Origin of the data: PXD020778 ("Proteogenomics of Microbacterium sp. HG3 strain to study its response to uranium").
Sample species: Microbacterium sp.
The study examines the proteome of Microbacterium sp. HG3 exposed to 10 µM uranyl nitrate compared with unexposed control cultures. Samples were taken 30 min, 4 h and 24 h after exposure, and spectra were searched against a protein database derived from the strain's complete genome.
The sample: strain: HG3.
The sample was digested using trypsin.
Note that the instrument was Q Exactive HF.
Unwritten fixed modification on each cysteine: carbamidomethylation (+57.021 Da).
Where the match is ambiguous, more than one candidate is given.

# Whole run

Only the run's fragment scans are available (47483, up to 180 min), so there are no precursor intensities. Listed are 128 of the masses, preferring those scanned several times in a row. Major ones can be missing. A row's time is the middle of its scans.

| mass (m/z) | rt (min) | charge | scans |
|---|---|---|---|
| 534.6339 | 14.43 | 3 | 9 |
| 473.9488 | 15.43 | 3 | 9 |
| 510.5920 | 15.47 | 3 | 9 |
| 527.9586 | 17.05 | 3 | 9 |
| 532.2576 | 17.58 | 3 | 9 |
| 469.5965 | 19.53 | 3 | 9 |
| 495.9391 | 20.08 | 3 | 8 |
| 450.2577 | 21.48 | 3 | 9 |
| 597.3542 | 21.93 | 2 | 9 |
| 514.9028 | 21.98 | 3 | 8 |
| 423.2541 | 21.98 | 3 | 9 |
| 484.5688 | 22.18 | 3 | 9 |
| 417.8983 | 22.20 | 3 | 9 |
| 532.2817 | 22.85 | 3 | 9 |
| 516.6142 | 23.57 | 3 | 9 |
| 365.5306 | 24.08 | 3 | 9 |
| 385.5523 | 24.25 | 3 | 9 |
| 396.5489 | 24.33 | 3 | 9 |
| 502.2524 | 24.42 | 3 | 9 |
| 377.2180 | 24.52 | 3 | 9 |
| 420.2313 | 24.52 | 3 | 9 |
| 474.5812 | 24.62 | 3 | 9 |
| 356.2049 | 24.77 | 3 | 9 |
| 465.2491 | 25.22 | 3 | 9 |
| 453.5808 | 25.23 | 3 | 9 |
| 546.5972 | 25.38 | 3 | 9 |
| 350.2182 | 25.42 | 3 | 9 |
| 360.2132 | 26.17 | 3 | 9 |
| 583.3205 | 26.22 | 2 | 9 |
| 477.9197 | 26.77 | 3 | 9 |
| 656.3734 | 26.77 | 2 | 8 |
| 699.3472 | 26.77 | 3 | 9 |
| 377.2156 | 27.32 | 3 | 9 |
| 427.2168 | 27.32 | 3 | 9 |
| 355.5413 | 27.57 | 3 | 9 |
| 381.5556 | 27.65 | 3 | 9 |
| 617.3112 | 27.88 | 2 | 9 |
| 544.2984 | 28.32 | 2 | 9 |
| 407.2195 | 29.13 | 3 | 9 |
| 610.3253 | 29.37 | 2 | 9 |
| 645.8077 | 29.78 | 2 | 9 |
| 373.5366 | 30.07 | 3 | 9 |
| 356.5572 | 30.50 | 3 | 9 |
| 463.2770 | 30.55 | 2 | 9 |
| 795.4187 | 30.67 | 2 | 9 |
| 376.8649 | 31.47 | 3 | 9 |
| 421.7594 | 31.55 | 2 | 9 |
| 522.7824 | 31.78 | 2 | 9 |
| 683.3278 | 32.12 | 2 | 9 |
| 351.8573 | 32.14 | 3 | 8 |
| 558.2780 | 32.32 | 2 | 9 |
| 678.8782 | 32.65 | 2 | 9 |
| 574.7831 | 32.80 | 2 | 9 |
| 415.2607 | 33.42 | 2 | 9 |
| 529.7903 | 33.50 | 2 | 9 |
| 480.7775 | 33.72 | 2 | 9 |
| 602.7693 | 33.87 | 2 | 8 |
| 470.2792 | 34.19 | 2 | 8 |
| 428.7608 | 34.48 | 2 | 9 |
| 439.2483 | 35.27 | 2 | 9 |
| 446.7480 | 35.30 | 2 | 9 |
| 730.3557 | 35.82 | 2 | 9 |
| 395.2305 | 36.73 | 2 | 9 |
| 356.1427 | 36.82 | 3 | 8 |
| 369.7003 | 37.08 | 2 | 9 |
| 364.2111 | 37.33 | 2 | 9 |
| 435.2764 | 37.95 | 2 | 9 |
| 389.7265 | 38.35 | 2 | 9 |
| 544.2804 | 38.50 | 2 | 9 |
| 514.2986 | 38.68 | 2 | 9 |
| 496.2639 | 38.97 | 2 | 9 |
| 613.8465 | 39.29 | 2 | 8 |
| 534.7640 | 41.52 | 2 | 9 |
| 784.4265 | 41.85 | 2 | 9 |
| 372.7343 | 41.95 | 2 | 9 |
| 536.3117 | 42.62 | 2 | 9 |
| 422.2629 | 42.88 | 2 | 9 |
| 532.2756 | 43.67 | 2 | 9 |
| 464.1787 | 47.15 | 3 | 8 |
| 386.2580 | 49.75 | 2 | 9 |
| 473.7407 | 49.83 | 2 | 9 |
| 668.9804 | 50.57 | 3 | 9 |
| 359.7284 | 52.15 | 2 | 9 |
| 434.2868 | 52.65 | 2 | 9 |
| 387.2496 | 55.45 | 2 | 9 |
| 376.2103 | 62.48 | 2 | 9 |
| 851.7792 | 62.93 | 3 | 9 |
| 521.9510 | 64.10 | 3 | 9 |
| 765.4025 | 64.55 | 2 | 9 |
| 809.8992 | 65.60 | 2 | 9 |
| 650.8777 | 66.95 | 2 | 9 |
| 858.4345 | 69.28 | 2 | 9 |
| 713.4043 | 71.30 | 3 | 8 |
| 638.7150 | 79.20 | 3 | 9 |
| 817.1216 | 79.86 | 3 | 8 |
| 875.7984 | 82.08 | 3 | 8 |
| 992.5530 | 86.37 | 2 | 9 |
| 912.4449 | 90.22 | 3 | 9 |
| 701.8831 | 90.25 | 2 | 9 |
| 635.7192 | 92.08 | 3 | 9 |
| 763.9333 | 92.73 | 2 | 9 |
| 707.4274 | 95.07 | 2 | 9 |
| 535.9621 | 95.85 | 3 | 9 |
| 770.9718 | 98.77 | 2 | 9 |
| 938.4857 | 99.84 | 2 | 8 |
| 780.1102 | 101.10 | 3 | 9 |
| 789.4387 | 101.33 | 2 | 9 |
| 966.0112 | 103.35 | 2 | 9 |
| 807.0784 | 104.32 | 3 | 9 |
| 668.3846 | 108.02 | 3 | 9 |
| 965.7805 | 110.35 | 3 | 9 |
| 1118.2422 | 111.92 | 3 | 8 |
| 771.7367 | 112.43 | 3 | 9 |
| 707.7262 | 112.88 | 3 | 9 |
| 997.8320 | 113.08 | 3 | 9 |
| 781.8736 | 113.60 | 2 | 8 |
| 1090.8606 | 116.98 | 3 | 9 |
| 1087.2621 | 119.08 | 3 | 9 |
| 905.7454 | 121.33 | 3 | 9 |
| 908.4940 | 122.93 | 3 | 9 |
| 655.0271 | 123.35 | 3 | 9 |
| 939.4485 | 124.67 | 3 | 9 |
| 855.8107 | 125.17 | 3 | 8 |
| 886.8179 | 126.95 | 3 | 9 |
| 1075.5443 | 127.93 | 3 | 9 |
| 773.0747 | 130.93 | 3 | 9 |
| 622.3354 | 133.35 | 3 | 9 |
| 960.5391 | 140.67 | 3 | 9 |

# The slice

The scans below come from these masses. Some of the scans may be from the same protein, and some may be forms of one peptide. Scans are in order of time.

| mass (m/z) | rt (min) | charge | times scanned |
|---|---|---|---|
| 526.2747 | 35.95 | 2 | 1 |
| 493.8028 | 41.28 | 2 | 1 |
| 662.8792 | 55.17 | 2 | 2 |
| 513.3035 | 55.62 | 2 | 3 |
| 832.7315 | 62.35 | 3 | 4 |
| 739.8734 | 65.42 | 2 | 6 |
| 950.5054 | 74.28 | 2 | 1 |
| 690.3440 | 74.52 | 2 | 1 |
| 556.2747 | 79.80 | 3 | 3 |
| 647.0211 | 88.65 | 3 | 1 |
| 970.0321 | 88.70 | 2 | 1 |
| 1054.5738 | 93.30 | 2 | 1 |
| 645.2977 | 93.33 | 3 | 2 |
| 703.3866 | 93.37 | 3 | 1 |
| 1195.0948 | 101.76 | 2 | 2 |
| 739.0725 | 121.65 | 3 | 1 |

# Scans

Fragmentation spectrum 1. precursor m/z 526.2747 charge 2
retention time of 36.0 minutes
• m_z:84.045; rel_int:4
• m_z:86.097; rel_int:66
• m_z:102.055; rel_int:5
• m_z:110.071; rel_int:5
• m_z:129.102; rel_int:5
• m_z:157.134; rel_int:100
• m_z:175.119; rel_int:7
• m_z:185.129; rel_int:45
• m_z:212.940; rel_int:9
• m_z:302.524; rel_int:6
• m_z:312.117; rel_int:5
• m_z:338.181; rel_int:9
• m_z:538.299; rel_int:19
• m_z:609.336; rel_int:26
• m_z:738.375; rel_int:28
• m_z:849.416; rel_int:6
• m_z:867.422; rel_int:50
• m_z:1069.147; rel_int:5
Fragment annotation: y1 +R at 175.12; y2 +Y at 338.18; y4 +SL at 538.30; y5 +A at 609.34; y6 +E at 738.38; y7 +E at 867.42; b2 +AL at 185.13; y7-H2O at 849.42; a2 at 157.13; Imm-E-H2O at 84.05; Imm-L/I at 86.10; Imm-E at 102.06
Peptide call: ALEEASLYR
Confidence: 0.99
Lower-ranked matches: none close

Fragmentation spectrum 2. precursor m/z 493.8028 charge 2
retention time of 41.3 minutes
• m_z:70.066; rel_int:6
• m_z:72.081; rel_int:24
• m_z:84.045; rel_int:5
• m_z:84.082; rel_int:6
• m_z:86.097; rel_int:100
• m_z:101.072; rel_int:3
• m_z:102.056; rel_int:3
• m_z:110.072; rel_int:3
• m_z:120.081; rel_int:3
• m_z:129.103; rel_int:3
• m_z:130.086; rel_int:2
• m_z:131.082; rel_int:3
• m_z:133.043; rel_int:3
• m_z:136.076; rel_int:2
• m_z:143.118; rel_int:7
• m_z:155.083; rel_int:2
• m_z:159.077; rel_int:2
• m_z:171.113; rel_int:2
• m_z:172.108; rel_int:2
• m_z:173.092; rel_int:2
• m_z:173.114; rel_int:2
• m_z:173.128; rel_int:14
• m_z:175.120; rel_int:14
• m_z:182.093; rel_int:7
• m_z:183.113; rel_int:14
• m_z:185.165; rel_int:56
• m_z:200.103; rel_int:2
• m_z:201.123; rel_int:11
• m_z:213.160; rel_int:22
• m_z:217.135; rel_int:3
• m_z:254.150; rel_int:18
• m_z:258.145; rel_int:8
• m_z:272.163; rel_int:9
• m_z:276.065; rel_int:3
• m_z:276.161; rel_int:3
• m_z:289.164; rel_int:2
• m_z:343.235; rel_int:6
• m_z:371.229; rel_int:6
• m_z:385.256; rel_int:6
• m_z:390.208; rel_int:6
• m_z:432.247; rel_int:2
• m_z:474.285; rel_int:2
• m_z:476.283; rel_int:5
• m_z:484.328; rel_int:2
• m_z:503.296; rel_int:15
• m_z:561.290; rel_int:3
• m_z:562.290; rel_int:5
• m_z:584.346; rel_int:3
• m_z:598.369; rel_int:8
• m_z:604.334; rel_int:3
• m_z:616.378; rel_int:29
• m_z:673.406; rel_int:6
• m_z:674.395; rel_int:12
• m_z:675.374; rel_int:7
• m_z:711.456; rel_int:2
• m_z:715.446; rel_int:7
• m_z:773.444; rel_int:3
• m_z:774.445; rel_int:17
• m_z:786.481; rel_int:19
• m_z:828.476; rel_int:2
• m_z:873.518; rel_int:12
Fragment annotation: y1 +R at 175.12; y2 +N at 289.16; y3 +T at 390.21; y4 +L at 503.30; y5 +I at 616.38; y6 +V at 715.45; y7 +A at 786.48; y8 +S at 873.52; b2 +IS at 201.12; b3 +A at 272.16; b4 +V at 371.23; y5-H2O at 598.37; b2-H2O at 183.11; b3-H2O at 254.15; a2 at 173.13; a4 at 343.24; int(SA-CO) at 131.08; int(AV-CO) at 143.12; int(SA) at 159.08; int(AV) at 171.11; int(VI-CO) at 185.17; int(VI) at 213.16; int(SAV) at 258.15; Imm-V at 72.08; Imm-L/I at 86.10
Peptide call: ISAVILTNR
Confidence: 0.99
Lower-ranked matches: none close

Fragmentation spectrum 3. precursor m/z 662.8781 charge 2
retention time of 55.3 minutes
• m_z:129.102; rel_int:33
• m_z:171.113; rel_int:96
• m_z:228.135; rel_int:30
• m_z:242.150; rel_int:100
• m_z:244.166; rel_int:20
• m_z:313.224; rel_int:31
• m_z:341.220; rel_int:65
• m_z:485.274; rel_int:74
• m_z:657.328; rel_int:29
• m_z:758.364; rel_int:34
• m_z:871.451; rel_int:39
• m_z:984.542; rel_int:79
Fragment annotation: y2 +PK at 244.17; y5 +GPS at 485.27; y7 +GN(deam) at 657.33; y8 +T at 758.36; y9 +L at 871.45; y10 +L at 984.54; b2 +IG at 171.11; b3 +A at 242.15; b4 +V at 341.22; y1-H2O at 129.10; a4 at 313.22; int(GAV) at 228.14
Peptide call: IGAVLLTGN(deam)GPSPK
Confidence: 0.98
Lower-ranked matches: none close

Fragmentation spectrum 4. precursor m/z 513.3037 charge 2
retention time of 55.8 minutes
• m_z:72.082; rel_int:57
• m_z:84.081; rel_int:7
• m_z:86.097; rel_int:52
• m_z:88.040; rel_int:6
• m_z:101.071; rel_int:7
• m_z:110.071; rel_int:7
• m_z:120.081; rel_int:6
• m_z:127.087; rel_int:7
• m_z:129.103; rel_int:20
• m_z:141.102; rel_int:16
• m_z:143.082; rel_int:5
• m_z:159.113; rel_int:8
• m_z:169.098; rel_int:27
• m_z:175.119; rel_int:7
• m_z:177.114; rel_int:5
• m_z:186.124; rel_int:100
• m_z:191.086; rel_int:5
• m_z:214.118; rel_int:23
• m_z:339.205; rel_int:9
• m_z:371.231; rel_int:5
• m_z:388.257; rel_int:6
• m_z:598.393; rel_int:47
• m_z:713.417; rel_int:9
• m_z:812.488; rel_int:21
Fragment annotation: y3 +QLK at 388.26; y5 +PL at 598.39; y6 +D at 713.42; y7 +V at 812.49; b2 +NV at 214.12; y1-H2O at 129.10; y3-NH3 at 371.23; a2 at 186.12; int(PLQ) at 339.21; Imm-V at 72.08; Imm-K-NH3 at 84.08; Imm-L/I at 86.10; Imm-D at 88.04; Imm-Q at 101.07
Peptide call: NVVDPLQLK
Confidence: 0.99
Lower-ranked matches: none close

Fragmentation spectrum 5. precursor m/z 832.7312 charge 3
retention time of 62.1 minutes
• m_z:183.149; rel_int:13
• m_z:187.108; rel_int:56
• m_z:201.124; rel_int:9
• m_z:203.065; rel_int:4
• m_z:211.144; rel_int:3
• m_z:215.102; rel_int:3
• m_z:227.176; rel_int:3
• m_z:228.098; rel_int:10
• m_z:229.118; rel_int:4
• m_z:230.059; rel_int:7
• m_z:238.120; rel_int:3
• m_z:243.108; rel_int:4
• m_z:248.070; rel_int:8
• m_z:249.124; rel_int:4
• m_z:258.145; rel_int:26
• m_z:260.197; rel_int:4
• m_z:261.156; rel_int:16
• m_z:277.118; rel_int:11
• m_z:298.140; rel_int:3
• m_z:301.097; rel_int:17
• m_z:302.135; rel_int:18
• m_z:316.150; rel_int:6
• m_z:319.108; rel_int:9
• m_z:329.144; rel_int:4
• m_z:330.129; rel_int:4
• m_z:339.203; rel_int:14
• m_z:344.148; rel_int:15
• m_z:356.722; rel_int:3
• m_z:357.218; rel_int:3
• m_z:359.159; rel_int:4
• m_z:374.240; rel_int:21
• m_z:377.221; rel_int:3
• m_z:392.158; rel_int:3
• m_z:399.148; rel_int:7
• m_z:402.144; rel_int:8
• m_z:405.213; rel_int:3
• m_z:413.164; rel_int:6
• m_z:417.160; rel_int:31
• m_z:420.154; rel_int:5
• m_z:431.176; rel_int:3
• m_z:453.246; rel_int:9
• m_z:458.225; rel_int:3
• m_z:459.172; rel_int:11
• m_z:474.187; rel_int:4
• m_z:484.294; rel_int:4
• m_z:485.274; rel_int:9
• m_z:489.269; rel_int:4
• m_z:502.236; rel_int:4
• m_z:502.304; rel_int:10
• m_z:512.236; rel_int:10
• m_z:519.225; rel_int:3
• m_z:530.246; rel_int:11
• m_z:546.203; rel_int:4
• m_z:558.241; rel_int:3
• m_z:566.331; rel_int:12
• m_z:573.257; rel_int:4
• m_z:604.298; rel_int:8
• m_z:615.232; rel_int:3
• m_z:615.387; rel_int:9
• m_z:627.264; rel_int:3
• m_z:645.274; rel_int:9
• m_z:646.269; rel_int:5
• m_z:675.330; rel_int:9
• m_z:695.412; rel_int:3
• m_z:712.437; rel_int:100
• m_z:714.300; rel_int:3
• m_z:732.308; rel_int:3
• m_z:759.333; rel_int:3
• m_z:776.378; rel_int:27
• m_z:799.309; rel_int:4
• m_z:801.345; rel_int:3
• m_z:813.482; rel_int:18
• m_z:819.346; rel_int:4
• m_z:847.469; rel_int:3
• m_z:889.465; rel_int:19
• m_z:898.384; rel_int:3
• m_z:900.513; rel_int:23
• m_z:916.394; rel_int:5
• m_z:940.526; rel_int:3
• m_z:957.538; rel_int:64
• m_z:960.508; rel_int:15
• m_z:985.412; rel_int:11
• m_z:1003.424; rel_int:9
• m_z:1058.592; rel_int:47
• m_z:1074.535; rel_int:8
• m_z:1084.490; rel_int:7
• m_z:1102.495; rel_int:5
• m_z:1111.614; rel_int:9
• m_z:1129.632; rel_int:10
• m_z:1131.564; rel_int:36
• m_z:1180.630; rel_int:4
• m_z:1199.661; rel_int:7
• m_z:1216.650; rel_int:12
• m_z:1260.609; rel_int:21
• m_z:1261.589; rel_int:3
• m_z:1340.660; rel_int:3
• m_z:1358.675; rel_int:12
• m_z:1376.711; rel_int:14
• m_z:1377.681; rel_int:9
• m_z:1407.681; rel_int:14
Fragment annotation: y2 +IK at 260.20; y3 +N at 374.24; y4 +Q at 502.30; y5 +I at 615.39; y6 +P at 712.44; y6++ at 356.72; y7 +T at 813.48; y8 +S at 900.51; y9 +G at 957.54; y10 +T at 1058.59; y11 +A at 1129.63; y12 +S at 1216.65; y13 +C at 1376.71; b2 +SV at 187.11; b3 +D at 302.14; b4 +D at 417.16; b5 +L at 530.25; b6 +D at 645.27; b7 +S at 732.31; b8 +S at 819.35; y3-NH3 at 357.22; y4-NH3 at 485.27; y6-NH3 at 695.41; y9-NH3 at 940.53; y11-H2O at 1111.61; y13-H2O at 1358.68; b4-H2O at 399.15; b5-H2O at 512.24; b6-H2O at 627.26; b7-H2O at 714.30; b10-H2O at 1003.42; b11-H2O at 1102.50; int(PI-CO) at 183.15; int(TV) at 201.12; int(DS) at 203.07; int(PI) at 211.14; int(VD) at 215.10; int(DL) at 229.12; int(CS-H2O) at 230.06; int(QN) at 243.11; int(CS) at 248.07; int(LDS-H2O) at 298.14; int(CSA-H2O) at 301.10; int(LDS) at 316.15; int(CSA) at 319.11; int(VDD) at 330.13; int(PIQ) at 339.20; int(DDL) at 344.15; int(CSAT) at 420.15; int(DLDS) at 431.18; int(PIQN) at 453.25; int(DDLD) at 459.17; int(PIQNI) at 566.33
Peptide call: SVDDLDSSTTVCSATGSTPIQNIK
Confidence: 0.99
Lower-ranked matches: none close
Likely co-fragmented peptide: SGIFEGNALTADEVNK, charge 2, m/z 832.91; its peaks: b3 at 258.15; y2 at 261.16; b4 at 405.21; y4 at 489.27; y5 at 604.30; y6 at 675.33; y7 at 776.38; y8 at 889.47; y9 at 960.51; y11 at 1131.56; y12 at 1260.61; y13 at 1407.68

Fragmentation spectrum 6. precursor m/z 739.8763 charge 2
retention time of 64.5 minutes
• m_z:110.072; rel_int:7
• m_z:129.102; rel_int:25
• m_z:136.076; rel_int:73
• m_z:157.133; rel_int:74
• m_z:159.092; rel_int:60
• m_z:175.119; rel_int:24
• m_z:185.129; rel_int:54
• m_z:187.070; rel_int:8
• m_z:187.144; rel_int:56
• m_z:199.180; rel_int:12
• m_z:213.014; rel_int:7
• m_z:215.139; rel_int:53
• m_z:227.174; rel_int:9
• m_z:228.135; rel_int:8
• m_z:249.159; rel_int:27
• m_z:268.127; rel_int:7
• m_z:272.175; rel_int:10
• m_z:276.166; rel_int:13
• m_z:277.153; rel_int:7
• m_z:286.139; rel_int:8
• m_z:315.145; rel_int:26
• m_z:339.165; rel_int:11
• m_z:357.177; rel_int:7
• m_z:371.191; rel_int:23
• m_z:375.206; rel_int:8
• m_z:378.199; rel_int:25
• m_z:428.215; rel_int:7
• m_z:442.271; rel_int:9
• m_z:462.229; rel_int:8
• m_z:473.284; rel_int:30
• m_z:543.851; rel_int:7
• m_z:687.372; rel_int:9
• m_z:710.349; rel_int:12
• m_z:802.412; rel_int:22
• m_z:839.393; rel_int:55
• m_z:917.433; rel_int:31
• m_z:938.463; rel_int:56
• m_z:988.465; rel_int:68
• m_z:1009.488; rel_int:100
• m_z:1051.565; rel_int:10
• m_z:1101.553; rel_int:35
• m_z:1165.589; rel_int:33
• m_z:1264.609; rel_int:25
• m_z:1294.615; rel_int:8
Fragment annotation: y1 +R at 175.12; y2 +T at 276.17; y4 +GE at 462.23; y6 +FT at 710.35; y7 +E at 839.39; y8 +V at 938.46; y9 +A at 1009.49; y11 +GV at 1165.59; y12 +E at 1294.62; b2 +AL at 185.13; b4 +EG at 371.19; a2 at 157.13; int(GVA) at 228.14; int(EGV-H2O) at 268.13; int(EGV) at 286.14; int(EGVA) at 357.18
Peptide call: ALEGVAVEFTGETR
Confidence: 0.99
Lower-ranked matches: none close

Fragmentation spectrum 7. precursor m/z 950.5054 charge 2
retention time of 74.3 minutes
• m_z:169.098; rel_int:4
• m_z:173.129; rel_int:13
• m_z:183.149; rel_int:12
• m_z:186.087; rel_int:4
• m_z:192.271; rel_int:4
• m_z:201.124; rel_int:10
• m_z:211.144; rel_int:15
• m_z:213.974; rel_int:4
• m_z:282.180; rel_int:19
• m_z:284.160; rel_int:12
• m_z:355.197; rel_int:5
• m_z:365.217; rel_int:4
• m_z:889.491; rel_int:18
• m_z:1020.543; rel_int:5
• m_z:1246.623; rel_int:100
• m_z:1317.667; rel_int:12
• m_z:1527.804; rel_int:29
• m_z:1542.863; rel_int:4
Fragment annotation: y8 at 889.49; y11 +PEM at 1246.62; y12 +A at 1317.67; y14 +PL at 1527.80; b2 +TV at 201.12; b3-H2O at 284.16; b4-H2O at 355.20; a2 at 173.13; int(AP) at 169.10; int(PL-CO) at 183.15; int(PL) at 211.14; int(APL) at 282.18
Peptide call: TVTAPLAPEMPVAGYQVR
Confidence: 0.90
Lower-ranked matches: none close

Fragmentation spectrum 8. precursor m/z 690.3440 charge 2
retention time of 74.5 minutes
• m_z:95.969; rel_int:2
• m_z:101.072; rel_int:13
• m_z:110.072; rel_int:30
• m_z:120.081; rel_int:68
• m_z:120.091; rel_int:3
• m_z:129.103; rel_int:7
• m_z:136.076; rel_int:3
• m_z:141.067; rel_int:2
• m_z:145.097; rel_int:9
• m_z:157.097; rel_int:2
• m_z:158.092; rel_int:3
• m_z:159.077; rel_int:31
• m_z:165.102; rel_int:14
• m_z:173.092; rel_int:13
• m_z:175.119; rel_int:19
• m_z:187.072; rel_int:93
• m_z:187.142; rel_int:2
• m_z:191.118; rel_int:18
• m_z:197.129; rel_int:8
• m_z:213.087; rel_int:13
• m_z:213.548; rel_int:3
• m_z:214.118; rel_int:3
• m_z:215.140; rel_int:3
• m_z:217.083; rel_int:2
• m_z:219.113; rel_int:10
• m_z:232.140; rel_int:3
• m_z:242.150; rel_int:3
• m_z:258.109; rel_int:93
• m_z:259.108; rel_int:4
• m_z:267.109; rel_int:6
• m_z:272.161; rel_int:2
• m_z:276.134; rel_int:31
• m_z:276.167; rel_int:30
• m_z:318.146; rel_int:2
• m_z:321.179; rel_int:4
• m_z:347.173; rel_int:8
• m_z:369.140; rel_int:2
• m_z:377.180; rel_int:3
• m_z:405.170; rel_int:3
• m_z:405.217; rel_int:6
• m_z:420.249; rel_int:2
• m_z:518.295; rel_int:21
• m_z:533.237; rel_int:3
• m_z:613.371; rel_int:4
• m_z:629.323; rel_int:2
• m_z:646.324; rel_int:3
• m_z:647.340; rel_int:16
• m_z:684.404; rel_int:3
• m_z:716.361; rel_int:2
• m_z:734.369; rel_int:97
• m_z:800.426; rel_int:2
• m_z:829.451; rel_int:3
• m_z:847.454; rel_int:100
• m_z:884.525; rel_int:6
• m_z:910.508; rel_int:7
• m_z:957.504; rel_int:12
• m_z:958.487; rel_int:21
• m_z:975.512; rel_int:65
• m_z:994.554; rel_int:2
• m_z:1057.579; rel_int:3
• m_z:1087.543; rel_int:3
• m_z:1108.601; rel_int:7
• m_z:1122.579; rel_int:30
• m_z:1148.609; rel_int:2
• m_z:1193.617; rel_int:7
Fragment annotation: y1 +R at 175.12; y2 +T at 276.17; y4 +LE at 518.30; y5 +E at 647.34; y6 +S at 734.37; y7 +L at 847.45; y8 +Q at 975.51; y9 +F at 1122.58; y10 +A at 1193.62; b2 +DA at 187.07; b3 +A at 258.11; b5 +FQ at 533.24; b6 +L at 646.32; y1-NH3 at 158.09; y5-H2O at 629.32; y6-H2O at 716.36; y7-H2O at 829.45; y8-H2O at 957.50; y8-NH3 at 958.49; a2 at 159.08; int(AF-CO) at 191.12; int(SE) at 217.08; int(AF) at 219.11; int(QL) at 242.15; int(FQ) at 276.13; int(AFQ) at 347.17; Imm-Q at 101.07; Imm-F at 120.08
Peptide call: DAAFQLSELETR
Confidence: 0.99
Lower-ranked matches: none close

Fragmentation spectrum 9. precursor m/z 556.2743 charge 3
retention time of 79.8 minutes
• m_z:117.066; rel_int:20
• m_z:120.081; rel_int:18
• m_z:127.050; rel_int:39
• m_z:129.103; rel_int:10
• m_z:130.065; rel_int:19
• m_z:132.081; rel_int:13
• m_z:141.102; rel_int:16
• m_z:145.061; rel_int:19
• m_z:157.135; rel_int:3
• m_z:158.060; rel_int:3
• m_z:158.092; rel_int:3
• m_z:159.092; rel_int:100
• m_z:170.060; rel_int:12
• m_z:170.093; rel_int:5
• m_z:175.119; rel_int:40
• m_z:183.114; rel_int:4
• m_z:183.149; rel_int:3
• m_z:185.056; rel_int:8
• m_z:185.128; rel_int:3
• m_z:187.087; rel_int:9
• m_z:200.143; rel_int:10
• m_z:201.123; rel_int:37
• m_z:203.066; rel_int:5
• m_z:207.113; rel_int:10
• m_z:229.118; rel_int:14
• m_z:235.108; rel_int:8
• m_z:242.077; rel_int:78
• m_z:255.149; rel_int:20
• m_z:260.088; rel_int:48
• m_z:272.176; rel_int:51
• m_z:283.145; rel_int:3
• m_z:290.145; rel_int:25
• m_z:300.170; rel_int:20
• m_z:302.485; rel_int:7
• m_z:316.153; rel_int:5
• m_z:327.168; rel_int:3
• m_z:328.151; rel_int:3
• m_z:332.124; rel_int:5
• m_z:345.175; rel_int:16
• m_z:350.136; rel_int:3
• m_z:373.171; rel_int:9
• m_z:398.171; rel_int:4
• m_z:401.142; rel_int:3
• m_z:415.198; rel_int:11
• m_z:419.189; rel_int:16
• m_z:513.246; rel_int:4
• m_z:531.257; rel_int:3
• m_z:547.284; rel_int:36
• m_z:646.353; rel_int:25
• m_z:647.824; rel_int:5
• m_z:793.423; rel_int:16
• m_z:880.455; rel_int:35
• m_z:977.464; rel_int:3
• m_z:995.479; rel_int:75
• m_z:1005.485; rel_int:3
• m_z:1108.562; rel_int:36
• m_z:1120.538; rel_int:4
Fragment annotation: y1 +R at 175.12; y2 +D at 290.15; y3 +E at 419.19; y4 +K at 547.28; y5 +V at 646.35; y6 +F at 793.42; y7 +S at 880.46; y8 +D at 995.48; y9 +L at 1108.56; y10++ +W at 647.82; b2 +GS at 145.06; b3 +D at 260.09; b4 +L at 373.17; b10 at 1120.54; y1-NH3 at 158.09; y8-H2O at 977.46; b2-H2O at 127.05; b3-H2O at 242.08; a2 at 117.07; a4 at 345.18; int(SD-H2O) at 185.06; int(DL-CO) at 201.12; int(SD) at 203.07; int(SF-CO) at 207.11; int(DL) at 229.12; int(SF) at 235.11; int(LW-CO) at 272.18; int(LW) at 300.17; int(SDL) at 316.15; int(DSF-H2O) at 332.12; int(DSF) at 350.14; int(DLW) at 415.20; Imm-F at 120.08; Imm-W at 159.09
Peptide call: GSDLWLDSFVKEDR
Confidence: 0.99
Lower-ranked matches: none close

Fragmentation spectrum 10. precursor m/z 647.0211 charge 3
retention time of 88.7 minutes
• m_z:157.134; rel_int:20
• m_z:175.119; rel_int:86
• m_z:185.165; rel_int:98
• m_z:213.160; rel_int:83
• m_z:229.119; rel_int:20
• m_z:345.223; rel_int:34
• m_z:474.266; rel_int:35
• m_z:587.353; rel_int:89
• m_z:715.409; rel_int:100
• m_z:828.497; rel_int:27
Fragment annotation: y1 +R at 175.12; y3 +GI at 345.22; y4 +E at 474.27; y5 +L at 587.35; y6 +Q at 715.41; y7 +L at 828.50; b2 +VL at 213.16; a2 at 185.17; int(EV) at 229.12
Peptide call: VLVDAQGEVEALQLEGIR
Confidence: 0.90
Lower-ranked matches: none close

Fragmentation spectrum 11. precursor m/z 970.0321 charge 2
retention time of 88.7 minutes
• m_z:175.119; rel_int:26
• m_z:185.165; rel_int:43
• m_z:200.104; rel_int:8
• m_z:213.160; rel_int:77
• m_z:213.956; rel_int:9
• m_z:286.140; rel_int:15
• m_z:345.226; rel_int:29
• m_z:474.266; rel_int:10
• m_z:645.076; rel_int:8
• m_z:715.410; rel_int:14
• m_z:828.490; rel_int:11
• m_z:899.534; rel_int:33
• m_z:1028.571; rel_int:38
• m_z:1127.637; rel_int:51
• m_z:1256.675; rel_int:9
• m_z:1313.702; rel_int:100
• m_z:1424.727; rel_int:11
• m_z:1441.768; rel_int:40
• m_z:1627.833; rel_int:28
The same neutral mass as scan 10, at another charge and at about the same time. The peaks in common include scan 10's b2, y1, y3, y4, y6 and y7.
Fragment annotation: y1 +R at 175.12; y3 +GI at 345.23; y4 +E at 474.27; y6 +QL at 715.41; y7 +L at 828.49; y8 +A at 899.53; y9 +E at 1028.57; y10 +V at 1127.64; y11 +E at 1256.68; y12 +G at 1313.70; y13 +Q at 1441.77; y15 +DA at 1627.83; b2 +VL at 213.16; y13-NH3 at 1424.73; a2 at 185.17; int(AQ) at 200.10; int(VDA) at 286.14
Peptide call: VLVDAQGEVEALQLEGIR
Confidence: 0.99
Lower-ranked matches: none close

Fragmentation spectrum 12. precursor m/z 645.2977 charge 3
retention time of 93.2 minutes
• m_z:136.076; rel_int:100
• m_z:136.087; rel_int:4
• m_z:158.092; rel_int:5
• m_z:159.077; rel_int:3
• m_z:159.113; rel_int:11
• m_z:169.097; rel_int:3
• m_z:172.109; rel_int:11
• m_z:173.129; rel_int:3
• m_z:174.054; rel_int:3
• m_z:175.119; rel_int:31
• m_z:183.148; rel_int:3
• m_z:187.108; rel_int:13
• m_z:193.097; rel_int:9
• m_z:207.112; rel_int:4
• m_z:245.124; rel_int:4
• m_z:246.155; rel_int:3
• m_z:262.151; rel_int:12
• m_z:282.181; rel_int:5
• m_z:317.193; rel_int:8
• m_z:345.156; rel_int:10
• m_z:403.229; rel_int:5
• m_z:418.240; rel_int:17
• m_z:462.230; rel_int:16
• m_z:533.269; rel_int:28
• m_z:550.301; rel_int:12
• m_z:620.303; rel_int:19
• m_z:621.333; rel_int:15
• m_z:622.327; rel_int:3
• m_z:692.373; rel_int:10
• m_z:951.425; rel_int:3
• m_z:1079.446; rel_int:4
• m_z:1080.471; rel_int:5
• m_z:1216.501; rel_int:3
Fragment annotation: y1 +R at 175.12; y3 +VE at 403.23; y4 +F at 550.30; y5 +A at 621.33; y6 +A at 692.37; b8 at 1079.45; y1-NH3 at 158.09; y4-NH3 at 533.27; Imm-Y at 136.08
Peptide call: FLEHYMEEYAAFVER
Confidence: 0.90
Lower-ranked matches: none close

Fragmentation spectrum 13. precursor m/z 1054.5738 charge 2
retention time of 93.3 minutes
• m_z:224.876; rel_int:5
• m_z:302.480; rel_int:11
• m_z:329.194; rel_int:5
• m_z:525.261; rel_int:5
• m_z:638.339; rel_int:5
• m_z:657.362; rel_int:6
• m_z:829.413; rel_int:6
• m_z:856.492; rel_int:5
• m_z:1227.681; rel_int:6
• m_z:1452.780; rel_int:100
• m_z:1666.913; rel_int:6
Fragment annotation: y3 +PGR at 329.19; y6 +LSQ at 657.36; y8 +GD at 829.41; y12 at 1227.68; y15 +PGA at 1452.78; y17 +TL at 1666.91; b5-H2O at 525.26
Peptide call: QIAETLPGASVLVGDLSQPGR
Confidence: 0.90
Lower-ranked matches: none close

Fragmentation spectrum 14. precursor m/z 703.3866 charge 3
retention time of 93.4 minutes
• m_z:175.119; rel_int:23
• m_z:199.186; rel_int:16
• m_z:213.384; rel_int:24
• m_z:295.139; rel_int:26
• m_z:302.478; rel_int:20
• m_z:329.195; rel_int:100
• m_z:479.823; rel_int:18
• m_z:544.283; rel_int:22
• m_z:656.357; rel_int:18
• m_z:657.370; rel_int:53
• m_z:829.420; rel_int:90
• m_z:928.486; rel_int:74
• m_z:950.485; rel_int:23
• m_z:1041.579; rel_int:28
Same neutral mass as scan 13, at another charge and at about the same time. Recurring here: scan 13's y3, y6 and y8.
Fragment annotation: y1 +R at 175.12; y3 +PG at 329.20; y5 +SQ at 544.28; y6 +L at 657.37; y8 +GD at 829.42; y9 +V at 928.49; y10 +L at 1041.58; b6 at 656.36; b10-H2O at 950.49
Peptide call: QIAETLPGASVLVGDLSQPGR
Confidence: 0.90
Lower-ranked matches: none close

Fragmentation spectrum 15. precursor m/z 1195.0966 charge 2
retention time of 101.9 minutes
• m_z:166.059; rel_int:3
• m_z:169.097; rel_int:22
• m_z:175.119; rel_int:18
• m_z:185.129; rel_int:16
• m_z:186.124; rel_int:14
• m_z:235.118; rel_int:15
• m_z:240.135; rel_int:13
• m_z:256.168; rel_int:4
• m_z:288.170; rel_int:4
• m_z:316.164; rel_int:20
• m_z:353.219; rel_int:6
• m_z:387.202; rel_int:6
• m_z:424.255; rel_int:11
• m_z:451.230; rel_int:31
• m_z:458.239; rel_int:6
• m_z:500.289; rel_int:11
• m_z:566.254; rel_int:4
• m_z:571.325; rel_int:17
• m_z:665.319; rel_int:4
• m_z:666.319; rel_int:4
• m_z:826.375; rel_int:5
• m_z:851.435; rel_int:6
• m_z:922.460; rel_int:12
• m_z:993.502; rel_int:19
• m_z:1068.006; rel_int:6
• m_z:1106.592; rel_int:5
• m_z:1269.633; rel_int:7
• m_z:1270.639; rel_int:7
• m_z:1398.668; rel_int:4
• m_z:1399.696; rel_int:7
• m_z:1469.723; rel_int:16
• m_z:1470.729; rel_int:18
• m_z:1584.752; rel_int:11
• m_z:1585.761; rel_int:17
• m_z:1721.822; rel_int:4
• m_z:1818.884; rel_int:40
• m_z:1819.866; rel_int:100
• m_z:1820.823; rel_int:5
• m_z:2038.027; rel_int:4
Fragment annotation: y1 +R at 175.12; y3 +FE at 451.23; y4 +D at 566.25; y5 +V at 665.32; y7 +SV at 851.44; y8 +A at 922.46; y9 +A at 993.50; y10 +L at 1106.59; y11 +Y at 1269.63; y12 +E at 1398.67; y13 +A at 1469.72; y14 +D at 1584.75; y15 +H at 1721.82; y16 +P at 1818.88; b2 +AL at 185.13; b3 +A at 256.17; b4 +P at 353.22; b5 +A at 424.26; b6 +F at 571.33; int(AP) at 169.10; int(PH) at 235.12; int(APA) at 240.14; int(PAF) at 316.16; int(APAF) at 387.20; y11 13C at 1270.64; y13 13C at 1470.73; y14 13C at 1585.76
Peptide call: ALAPAFPHDAEYLAASVVDFER
Confidence: 0.99
Lower-ranked matches: none close

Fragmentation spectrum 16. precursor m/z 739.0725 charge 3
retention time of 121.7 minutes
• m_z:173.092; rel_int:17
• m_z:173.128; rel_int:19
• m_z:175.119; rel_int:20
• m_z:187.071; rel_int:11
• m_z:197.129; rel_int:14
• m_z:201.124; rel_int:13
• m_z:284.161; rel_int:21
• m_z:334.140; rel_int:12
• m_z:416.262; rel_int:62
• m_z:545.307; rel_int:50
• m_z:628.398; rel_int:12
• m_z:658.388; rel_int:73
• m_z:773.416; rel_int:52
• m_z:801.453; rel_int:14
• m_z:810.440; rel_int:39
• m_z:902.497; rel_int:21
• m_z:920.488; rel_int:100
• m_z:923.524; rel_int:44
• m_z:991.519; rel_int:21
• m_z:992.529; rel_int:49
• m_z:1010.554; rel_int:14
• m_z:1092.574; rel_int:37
Fragment annotation: y1 +R at 175.12; y4 +GAL at 416.26; y5 +E at 545.31; y6 +L at 658.39; y7 +D at 773.42; y8 +F at 920.49; y9 +A at 991.52; y10 +T at 1092.57; b8 at 810.44; b9 +I at 923.52; b10 +S at 1010.55; b10-H2O at 992.53; int(TA) at 173.09; int(VT-CO) at 173.13; int(EG) at 187.07; int(VT) at 201.12; int(AFD) at 334.14
Peptide call: LPGVTVNEISLTAFDLEGALR
Confidence: 0.99
Lower-ranked matches: none close

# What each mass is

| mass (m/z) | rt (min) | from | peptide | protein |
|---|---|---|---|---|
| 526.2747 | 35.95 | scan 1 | ALEEASLYR | mfd |
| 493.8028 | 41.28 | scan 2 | ISAVILTNR | - |
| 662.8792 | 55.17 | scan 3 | IGAVLLTGN(deam)GPSPK | 1,4-dihydroxy-2-naphthoyl-CoA synthase (A0ACD4B834) |
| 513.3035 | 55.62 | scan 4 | NVVDPLQLK | mfd |
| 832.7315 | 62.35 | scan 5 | SVDDLDSSTTVCSATGSTPIQNIK | - |
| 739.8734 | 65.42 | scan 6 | ALEGVAVEFTGETR | - |
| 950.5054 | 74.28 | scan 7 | TVTAPLAPEMPVAGYQVR | - |
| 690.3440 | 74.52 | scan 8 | DAAFQLSELETR | DNA topoisomerase (ATP-hydrolyzing) (A0A4Y4BAE8) |
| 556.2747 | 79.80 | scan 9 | GSDLWLDSFVKEDR | - |
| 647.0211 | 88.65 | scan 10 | VLVDAQGEVEALQLEGIR | - |
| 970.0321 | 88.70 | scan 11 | VLVDAQGEVEALQLEGIR | - |
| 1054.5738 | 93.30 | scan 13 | QIAETLPGASVLVGDLSQPGR | - |
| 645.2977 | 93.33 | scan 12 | FLEHYMEEYAAFVER | - |
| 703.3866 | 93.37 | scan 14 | QIAETLPGASVLVGDLSQPGR | - |
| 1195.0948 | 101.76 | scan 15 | ALAPAFPHDAEYLAASVVDFER | - |
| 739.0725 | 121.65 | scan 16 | LPGVTVNEISLTAFDLEGALR | - |

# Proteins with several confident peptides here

- Scans 1 and 4: 2 peptides of Transcription-repair coupling factor (mfd, A0ACD4B2W8, Microbacterium maritypicum). These scans cover residues 9-17 and 493-501 of its 1191 residues.